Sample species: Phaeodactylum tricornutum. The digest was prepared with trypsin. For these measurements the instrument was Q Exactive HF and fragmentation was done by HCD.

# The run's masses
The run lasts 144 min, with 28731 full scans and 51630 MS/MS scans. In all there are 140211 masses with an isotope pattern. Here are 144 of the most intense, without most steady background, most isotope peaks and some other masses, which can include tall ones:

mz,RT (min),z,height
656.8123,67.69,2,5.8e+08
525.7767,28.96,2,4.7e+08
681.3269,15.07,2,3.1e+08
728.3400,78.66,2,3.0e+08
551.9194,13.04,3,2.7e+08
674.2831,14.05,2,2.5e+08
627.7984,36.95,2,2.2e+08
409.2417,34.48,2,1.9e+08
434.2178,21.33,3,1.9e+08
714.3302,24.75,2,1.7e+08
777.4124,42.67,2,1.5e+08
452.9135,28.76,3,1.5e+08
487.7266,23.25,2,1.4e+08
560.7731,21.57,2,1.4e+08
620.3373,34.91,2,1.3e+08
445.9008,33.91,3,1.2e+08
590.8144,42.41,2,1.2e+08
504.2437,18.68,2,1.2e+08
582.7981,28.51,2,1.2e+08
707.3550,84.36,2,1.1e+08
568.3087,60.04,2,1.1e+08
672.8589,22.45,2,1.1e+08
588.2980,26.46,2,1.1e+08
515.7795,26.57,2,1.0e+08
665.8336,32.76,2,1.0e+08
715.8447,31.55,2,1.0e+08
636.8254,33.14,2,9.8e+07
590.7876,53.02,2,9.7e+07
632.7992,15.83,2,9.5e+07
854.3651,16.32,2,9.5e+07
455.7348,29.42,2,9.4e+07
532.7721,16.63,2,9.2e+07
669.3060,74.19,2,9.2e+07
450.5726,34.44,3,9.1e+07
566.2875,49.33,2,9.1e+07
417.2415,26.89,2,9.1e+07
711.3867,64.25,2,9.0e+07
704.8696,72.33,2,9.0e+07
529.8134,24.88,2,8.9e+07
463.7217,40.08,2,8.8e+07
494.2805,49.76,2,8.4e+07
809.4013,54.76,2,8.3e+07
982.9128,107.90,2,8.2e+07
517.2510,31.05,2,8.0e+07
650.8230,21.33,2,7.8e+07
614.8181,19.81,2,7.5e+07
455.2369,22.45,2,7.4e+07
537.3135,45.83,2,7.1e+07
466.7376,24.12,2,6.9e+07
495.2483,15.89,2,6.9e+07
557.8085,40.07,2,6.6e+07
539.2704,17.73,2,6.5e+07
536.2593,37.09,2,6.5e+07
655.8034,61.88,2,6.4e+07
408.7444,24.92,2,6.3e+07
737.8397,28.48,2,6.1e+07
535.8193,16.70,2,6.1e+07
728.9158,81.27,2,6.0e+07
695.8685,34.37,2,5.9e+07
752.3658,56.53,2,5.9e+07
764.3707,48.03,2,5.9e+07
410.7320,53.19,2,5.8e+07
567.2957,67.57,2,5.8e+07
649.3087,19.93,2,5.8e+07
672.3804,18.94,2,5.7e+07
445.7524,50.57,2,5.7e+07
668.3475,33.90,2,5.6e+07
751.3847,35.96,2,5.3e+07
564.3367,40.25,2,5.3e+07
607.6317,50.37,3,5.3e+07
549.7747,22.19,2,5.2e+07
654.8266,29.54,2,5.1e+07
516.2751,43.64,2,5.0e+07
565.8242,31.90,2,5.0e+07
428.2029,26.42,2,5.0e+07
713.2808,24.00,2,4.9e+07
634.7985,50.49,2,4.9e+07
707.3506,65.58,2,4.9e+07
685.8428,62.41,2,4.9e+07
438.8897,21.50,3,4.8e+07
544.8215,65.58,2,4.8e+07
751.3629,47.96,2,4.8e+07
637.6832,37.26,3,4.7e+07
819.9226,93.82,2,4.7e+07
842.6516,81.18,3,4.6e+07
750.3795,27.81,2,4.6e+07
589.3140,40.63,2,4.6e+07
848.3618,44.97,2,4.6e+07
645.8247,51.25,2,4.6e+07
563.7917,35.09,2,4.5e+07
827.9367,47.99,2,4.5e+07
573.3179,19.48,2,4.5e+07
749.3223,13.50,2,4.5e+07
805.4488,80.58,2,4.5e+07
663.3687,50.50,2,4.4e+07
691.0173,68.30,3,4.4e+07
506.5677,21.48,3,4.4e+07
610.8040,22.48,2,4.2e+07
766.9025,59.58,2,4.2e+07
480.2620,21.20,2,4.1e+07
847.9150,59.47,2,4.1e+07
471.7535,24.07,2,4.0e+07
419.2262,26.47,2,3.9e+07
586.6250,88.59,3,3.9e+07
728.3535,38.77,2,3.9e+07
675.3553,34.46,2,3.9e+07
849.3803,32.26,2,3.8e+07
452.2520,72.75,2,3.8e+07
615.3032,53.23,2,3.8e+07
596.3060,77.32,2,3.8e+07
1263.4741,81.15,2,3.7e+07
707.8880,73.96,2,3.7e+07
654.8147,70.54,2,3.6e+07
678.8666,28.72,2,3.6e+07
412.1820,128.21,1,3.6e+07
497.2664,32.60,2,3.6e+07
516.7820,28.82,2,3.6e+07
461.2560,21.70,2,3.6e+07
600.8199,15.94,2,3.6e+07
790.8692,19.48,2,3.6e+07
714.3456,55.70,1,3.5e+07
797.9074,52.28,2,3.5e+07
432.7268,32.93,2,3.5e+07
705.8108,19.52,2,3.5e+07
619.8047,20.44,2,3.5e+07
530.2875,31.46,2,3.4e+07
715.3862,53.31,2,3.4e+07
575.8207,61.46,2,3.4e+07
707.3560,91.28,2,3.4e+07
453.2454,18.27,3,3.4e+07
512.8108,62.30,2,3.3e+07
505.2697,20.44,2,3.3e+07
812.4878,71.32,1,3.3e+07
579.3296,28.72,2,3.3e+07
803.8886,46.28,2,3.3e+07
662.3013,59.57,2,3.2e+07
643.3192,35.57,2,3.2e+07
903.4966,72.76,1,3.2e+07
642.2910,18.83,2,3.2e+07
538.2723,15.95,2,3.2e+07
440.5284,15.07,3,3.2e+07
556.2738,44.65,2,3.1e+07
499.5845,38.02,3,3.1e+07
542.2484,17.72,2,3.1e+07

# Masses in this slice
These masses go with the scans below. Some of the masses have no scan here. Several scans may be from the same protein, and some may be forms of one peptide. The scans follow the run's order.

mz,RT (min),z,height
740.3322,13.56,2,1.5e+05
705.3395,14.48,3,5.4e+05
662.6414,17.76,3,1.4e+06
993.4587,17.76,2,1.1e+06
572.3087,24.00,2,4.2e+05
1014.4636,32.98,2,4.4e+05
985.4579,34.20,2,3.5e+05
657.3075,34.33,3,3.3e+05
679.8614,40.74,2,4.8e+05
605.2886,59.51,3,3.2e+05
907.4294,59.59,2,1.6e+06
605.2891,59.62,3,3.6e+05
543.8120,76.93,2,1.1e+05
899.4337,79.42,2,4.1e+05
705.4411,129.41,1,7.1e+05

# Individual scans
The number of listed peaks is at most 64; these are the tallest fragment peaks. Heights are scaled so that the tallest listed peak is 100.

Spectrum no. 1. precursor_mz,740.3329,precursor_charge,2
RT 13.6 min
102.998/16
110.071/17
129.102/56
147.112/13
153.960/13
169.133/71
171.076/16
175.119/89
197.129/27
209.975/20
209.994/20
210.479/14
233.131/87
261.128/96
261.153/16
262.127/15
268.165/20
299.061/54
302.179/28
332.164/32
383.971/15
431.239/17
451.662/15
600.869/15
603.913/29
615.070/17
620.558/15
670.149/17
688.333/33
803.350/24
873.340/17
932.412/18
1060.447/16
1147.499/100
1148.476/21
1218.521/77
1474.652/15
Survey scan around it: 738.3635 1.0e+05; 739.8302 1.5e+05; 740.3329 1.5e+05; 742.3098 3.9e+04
Sequences that fit:
1. M(+15.99)LASQEDQAAQDR with an M+1 precursor 99%
Protein: TAP42-like protein (PHATRDRAFT_43438, B7FS86)
Peak labels: 1147.499 (y10); 261.128 (b2); 175.119 (y1); 233.131 (a2); 1218.521 (y11); 688.333 (y6); 332.164 (b3); 197.129 (b2-CH4SO); 803.350 (y7); 268.165 (b3-CH4SO); 932.412 (y8); 1060.447 (y9)

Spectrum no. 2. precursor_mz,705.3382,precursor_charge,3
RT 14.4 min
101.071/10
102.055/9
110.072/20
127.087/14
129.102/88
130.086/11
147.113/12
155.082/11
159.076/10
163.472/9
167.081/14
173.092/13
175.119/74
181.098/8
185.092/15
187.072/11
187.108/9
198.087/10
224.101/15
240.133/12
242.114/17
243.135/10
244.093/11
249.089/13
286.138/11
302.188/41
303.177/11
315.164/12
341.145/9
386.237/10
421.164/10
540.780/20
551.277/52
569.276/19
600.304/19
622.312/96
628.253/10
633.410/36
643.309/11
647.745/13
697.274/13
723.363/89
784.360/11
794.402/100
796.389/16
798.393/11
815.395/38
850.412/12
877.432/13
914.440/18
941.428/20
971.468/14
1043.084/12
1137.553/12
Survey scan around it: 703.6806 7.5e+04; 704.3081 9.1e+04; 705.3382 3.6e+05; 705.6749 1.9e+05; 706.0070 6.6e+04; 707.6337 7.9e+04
Sequences that fit:
1. KADVADQSVGTTM(+15.99)ATASSTTR 99%
Protein: Uncharacterized protein (PTTT1_LOCUS50570, A0A8J9TE73)
Peak labels: 794.402 (y8); 622.312 (y6); 723.363 (y7); 175.119 (y1); 551.277 (y5); 815.395 (b8); 941.428 (y9); 600.304 (b6); 914.440 (b9); 971.468 (b10); 173.092 (internal AT); 877.432 (y9-CH4SO); 249.089 (internal TM(+15.99)); 315.164 (b3); 155.082 (internal AT-H2O); 244.093 (internal DQ); 187.072 (internal AD); 286.138 (internal ADV); 159.076 (internal GT); 243.135 (b5^2); 101.071 (imm Q); 187.108 (internal SV)

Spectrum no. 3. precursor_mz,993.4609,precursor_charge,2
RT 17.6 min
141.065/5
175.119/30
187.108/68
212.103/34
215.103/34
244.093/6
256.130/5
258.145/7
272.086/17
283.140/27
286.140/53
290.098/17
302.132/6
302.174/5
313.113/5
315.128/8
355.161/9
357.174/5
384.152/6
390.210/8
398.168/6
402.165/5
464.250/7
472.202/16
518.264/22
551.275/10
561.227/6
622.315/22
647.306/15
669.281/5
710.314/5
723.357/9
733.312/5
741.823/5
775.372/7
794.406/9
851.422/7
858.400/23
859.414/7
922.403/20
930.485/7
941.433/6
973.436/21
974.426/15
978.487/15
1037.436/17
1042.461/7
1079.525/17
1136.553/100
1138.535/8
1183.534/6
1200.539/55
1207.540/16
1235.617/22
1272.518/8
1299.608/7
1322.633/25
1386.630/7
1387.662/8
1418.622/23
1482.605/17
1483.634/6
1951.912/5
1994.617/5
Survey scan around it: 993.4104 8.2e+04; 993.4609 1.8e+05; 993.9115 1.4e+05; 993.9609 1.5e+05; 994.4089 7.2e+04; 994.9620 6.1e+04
Relative to scan 2, this peptide measures about 128.09 Da lighter. Shared peaks include scan 2's y1, y5, y6, y7, y8 and y9.
Sequences that fit:
1. ADVADQSVGTTM(+15.99)ATASSTTR 99%
Protein: Uncharacterized protein (PTTT1_LOCUS50570, A0A8J9TE73)
Peak labels: 1136.553 (y12-CH4SO); 1200.539 (y12); 286.140 (b3); 175.119 (y1); 1418.622 (b15-NH3); 1235.617 (y13-CH4SO); 622.315 (y6); 1079.525 (y11-CH4SO); 472.202 (b5); 978.487 (y10-CH4SO); 551.275 (y5); 794.406 (y8); 723.357 (y7); 315.128 (internal ADQ); 1386.630 (y14); 1299.608 (y13); 464.250 (y4); 258.145 (a3); 941.433 (y9); 1183.534 (y12-NH3); 669.281 (b7-H2O); 357.174 (b4)
Likely also present: DVSSDPNAYDM(+15.99)QEQTNR (2+), giving 215.103 (b2); 302.132 (b3); 390.210 (y3); 518.264 (y4); 647.306 (y5); 922.403 (y7)

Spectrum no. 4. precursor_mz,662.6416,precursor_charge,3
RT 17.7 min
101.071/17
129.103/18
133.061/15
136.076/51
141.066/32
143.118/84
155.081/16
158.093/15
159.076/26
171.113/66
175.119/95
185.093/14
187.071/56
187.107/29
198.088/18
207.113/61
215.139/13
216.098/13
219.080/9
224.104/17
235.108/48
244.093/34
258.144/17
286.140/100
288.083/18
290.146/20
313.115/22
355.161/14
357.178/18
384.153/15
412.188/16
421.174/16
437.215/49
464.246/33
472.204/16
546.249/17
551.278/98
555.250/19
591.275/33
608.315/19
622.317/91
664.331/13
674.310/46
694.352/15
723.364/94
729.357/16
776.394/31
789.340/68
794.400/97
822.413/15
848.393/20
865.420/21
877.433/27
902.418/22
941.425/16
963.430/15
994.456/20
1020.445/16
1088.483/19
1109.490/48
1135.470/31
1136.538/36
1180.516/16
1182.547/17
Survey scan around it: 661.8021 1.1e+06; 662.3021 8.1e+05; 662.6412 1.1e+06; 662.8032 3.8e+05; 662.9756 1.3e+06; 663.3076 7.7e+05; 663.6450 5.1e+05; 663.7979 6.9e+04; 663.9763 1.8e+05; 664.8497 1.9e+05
Same neutral mass as scan 3, at another charge and at about the same time. Recurring here: scan 3's b4, b5, y1, y4, y5, y6, y7 and y8.
Sequences that fit:
1. ADVADQSVGTTM(+15.99)ATASSTTR 99%
Protein: Uncharacterized protein (PTTT1_LOCUS50570, A0A8J9TE73)
Peak labels: 286.140 (b3); 551.278 (y5); 794.400 (y8); 175.119 (y1); 723.364 (y7); 622.317 (y6); 187.071 (b2); 464.246 (y4); 776.394 (y8-H2O); 877.433 (y9-CH4SO); 159.076 (a2); 357.178 (b4); 101.071 (imm Q); 1182.547 (y12-H2O); 258.144 (a3); 421.174 (internal TTM(+15.99)A); 472.204 (b5); 158.093 (y1-NH3)

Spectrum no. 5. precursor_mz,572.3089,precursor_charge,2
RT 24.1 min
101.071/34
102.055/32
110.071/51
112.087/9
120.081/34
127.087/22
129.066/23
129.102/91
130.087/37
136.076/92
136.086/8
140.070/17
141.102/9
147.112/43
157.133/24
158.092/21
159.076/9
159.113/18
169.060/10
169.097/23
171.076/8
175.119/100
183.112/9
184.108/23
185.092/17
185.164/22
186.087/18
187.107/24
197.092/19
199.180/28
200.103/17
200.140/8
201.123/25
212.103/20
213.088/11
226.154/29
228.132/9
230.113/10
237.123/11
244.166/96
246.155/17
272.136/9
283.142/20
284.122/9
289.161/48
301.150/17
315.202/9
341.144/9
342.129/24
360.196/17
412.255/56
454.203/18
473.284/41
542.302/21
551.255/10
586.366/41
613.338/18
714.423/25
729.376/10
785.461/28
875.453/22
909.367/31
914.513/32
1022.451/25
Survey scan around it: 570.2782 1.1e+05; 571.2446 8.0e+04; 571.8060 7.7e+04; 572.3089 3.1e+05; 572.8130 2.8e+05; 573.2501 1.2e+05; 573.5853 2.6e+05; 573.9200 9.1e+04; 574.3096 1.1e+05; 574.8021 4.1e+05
Sequences that fit:
1. QTEAQILNAR 99%
Protein: TAP42-like protein (PHATRDRAFT_43438, B7FS86)
Peak labels: 175.119 (y1); 412.255 (internal ILNA); 586.366 (y5); 473.284 (y4); 101.071 (a1); 102.055 (imm E); 914.513 (y8); 785.461 (y7); 714.423 (y6); 342.129 (b3-NH3); 158.092 (y1-NH3); 212.103 (b2-H2O); 360.196 (y3); 246.155 (y2); 213.088 (b2-NH3); 230.113 (b2); 112.087 (imm R-NH3); 341.144 (b3-H2O)

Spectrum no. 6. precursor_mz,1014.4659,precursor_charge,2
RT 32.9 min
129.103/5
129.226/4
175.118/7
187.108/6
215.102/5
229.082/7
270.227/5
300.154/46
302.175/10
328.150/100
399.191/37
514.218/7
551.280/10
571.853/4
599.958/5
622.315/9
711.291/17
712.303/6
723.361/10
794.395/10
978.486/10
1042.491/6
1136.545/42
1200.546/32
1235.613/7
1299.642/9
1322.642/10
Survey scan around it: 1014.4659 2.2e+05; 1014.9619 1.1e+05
Relative to scan 3, the neutral mass is about 42.01 Da heavier. The peaks in common include scan 3's y1, y5, y6, y7, y8 and y12. Moved by the same mass: scan 3's b3 to 328.150, b4 to 399.191, b5 to 514.218.
Sequences that fit:
1. (+42.01)-ADVADQSVGTTM(+15.99)ATASSTTR 90%
Protein: Uncharacterized protein (PTTT1_LOCUS50570, A0A8J9TE73)
Peak labels: 328.150 (b3); 300.154 (a3); 399.191 (b4); 1200.546 (y12); 711.291 (b7-H2O); 723.361 (y7); 551.280 (y5); 794.395 (y8); 978.486 (y10-CH4SO); 1299.642 (y13); 622.315 (y6); 229.082 (b2); 514.218 (b5); 175.118 (y1); 1042.491 (y10); 187.108 (internal SV); 215.102 (internal DV)

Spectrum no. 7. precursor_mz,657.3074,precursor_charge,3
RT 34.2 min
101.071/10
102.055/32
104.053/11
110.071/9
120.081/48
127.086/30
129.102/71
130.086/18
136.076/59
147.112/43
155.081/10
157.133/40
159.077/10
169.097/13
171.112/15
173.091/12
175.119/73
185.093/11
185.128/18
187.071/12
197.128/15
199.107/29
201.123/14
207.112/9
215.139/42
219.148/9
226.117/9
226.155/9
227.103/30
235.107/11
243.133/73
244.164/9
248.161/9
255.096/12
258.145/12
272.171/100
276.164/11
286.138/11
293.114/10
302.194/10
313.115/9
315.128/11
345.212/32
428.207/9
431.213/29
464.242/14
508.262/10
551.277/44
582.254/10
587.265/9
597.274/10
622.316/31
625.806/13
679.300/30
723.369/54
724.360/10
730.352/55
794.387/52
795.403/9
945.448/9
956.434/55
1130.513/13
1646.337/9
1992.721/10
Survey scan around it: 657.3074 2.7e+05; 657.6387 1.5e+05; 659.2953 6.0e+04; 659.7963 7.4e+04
Relative to scan 4, the neutral mass is about 16.00 Da lighter. Shared peaks include scan 4's b2, b3, y1, y4, y5, y6, y7 and y8.
Sequences that fit:
1. ADVADQSVGTTMATASSTTR 90%
Protein: Uncharacterized protein (PTTT1_LOCUS50570, A0A8J9TE73)
Peak labels: 175.119 (y1); 723.369 (y7); 794.387 (y8); 551.277 (y5); 622.316 (y6); 464.242 (y4); 187.071 (b2); 258.145 (a3); 104.053 (imm M); 286.138 (b3); 315.128 (internal ADQ); 276.164 (y2); 159.077 (a2); 101.071 (imm Q); 582.254 (b6-H2O)

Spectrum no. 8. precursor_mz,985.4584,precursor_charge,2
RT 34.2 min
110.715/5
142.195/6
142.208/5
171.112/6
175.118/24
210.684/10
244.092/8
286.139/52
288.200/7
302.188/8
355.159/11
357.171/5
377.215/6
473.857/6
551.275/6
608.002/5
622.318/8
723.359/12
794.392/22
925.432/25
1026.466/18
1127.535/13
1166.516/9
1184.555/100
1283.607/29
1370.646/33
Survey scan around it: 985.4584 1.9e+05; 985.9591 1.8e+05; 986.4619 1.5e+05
The same neutral mass as scan 7, at another charge and at about the same time. Shared peaks include that scan's b3, y1, y5, y6, y7 and y8.
Sequences that fit:
1. ADVADQSVGTTMATASSTTR 99%
Protein: Uncharacterized protein (PTTT1_LOCUS50570, A0A8J9TE73)
Peak labels: 1184.555 (y12); 286.139 (b3); 1370.646 (y14); 1283.607 (y13); 925.432 (y9); 175.118 (y1); 794.392 (y8); 1026.466 (y10); 1127.535 (y11); 723.359 (y7); 622.318 (y6); 244.092 (internal DQ); 171.112 (internal VA); 551.275 (y5); 377.215 (y3); 357.171 (b4)

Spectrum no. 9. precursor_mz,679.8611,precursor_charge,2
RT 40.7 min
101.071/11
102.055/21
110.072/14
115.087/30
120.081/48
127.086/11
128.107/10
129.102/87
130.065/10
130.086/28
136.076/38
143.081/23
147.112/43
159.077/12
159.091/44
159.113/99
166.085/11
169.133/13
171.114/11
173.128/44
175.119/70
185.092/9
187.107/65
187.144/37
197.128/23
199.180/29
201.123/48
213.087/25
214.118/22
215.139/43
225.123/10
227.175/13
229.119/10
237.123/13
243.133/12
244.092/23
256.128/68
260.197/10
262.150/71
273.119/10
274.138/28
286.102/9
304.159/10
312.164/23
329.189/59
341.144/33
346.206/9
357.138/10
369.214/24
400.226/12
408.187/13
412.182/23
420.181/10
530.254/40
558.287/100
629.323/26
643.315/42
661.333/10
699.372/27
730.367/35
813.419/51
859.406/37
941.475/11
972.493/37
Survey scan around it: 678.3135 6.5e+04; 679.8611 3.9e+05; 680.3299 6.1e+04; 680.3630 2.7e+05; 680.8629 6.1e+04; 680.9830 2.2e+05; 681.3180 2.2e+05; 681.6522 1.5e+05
Sequences that fit:
1. SVSLLETAPDQAK 99%
Protein: TAP42-like protein (PHATRDRAFT_43438, B7FS86)
Peak labels: 558.287 (y5); 159.113 (a2); 129.102 (y1-H2O); 256.128 (b3-H2O); 187.107 (b2); 201.123 (y2-NH3); 147.112 (y1); 972.493 (y9); 859.406 (y8); 730.367 (y7); 341.144 (internal PDQ); 274.138 (b3); 130.086 (y1-NH3); 629.323 (y6); 369.214 (b4-H2O); 412.182 (internal APDQ); 102.055 (imm E); 101.071 (imm Q); 346.206 (y3)

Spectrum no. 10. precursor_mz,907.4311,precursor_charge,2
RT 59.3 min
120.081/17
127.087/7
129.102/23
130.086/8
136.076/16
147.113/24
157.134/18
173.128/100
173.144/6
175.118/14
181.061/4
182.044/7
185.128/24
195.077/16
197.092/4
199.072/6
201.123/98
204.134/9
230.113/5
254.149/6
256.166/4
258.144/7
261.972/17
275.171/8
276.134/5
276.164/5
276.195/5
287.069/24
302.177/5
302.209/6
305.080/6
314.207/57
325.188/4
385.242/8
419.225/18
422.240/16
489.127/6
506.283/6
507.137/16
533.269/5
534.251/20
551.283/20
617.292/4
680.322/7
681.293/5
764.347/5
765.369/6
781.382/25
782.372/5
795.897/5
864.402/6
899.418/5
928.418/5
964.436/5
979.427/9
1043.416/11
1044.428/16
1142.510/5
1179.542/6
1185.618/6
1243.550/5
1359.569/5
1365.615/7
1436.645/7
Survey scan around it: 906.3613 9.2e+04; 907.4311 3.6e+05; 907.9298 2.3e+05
Sequences that fit:
1. SILAADSIDM(+15.99)TEEFQK 99%
Protein: Uncharacterized protein (PTTT1_LOCUS50570, A0A8J9TE73)
Peak labels: 173.128 (a2); 201.123 (b2); 314.207 (b3); 781.382 (y6); 185.128 (internal LA); 147.113 (y1); 129.102 (y1-H2O); 551.283 (y4); 534.251 (y4-NH3); 157.134 (internal LA-CO); 120.081 (imm F); 422.240 (y3); 275.171 (y2); 385.242 (b4); 130.086 (y1-NH3); 1436.645 (y13-CH4SO); 1365.615 (y12-CH4SO); 680.322 (y5); 258.144 (y2-NH3); 533.269 (y4-H2O); 1243.550 (y10); 928.418 (y7); 764.347 (y6-NH3); 276.134 (internal FQ); 256.166 (internal LAA)

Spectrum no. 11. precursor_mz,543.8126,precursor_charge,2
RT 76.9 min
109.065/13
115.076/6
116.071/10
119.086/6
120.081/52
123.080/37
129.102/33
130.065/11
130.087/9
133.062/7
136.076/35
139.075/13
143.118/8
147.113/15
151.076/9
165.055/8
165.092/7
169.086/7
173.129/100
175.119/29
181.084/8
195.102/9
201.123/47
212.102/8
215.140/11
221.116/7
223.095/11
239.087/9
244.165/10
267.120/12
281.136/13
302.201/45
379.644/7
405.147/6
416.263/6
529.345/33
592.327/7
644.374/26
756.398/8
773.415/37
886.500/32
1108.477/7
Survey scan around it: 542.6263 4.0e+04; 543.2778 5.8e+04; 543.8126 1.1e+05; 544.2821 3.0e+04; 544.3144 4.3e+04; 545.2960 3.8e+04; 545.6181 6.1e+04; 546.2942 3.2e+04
Sequences that fit:
1. SILEDLQLR 99%
Protein: TAP42-like protein (PHATRDRAFT_43438, B7FS86)
Peak labels: 173.129 (a2); 201.123 (b2); 773.415 (y6); 529.345 (y4); 886.500 (y7); 175.119 (y1); 644.374 (y5); 416.263 (y3)

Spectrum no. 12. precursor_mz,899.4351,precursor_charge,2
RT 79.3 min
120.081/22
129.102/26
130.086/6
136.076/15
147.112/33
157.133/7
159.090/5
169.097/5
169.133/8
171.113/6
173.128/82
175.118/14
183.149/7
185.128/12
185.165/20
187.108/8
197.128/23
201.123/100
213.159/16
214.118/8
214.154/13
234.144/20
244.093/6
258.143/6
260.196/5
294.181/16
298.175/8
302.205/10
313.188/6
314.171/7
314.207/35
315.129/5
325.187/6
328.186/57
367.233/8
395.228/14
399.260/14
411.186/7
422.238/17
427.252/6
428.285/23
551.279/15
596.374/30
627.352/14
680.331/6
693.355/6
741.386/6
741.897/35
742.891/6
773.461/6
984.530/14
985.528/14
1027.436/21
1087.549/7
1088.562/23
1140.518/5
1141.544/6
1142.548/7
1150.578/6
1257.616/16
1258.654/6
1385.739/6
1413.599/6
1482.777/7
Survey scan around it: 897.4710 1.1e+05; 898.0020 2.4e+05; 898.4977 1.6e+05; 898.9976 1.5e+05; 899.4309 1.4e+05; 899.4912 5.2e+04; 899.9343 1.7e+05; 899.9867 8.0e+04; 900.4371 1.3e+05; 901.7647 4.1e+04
Compared with scan 10, the neutral mass is about 15.99 Da lighter. Recurring here: that scan's b2, b3, y1, y3 and y4.
Sequences that fit:
1. SILAADSIDMTEEFQK 99%
Protein: Uncharacterized protein (PTTT1_LOCUS50570, A0A8J9TE73)
Peak labels: 201.123 (b2); 173.128 (a2); 314.207 (b3); 147.112 (y1); 129.102 (y1-H2O); 120.081 (imm F); 1027.436 (y8); 422.238 (y3); 551.279 (y4); 367.233 (b4-H2O); 130.086 (y1-NH3); 258.143 (y2-NH3); 1140.518 (y9)

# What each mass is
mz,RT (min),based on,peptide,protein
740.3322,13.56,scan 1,M(+15.99)LASQEDQAAQDR with an M+1 precursor,TAP42-like protein (B7FS86)
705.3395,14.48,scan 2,KADVADQSVGTTM(+15.99)ATASSTTR,Uncharacterized protein (A0A8J9TE73)
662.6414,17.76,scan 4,ADVADQSVGTTM(+15.99)ATASSTTR,Uncharacterized protein (A0A8J9TE73)
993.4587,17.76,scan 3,ADVADQSVGTTM(+15.99)ATASSTTR,Uncharacterized protein (A0A8J9TE73)
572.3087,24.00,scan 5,QTEAQILNAR,TAP42-like protein (B7FS86)
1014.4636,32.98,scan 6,(+42.01)-ADVADQSVGTTM(+15.99)ATASSTTR,Uncharacterized protein (A0A8J9TE73)
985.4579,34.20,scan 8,ADVADQSVGTTMATASSTTR,Uncharacterized protein (A0A8J9TE73)
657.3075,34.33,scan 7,ADVADQSVGTTMATASSTTR,Uncharacterized protein (A0A8J9TE73)
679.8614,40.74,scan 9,SVSLLETAPDQAK,TAP42-like protein (B7FS86)
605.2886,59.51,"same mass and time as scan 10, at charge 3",SILAADSIDM(+15.99)TEEFQK,Uncharacterized protein (A0A8J9TE73)
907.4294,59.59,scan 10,SILAADSIDM(+15.99)TEEFQK,Uncharacterized protein (A0A8J9TE73)
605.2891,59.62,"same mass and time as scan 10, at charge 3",SILAADSIDM(+15.99)TEEFQK,Uncharacterized protein (A0A8J9TE73)
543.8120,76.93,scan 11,SILEDLQLR,TAP42-like protein (B7FS86)
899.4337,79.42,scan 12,SILAADSIDMTEEFQK,Uncharacterized protein (A0A8J9TE73)
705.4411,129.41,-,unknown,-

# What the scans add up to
- Scans 1, 5, 9 and 11: 4 peptides of TAP42-like protein (PHATRDRAFT_43438, B7FS86). These scans cover residues 22-43, 237-249 and 329-338 of its 391 residues.
- Scans 2, 3, 4, 6, 7, 8, 10 and 12: 3 peptides of Uncharacterized protein (PTTT1_LOCUS50570, A0A8J9TE73). These scans cover residues 49-69 and 139-154 of its 301 residues.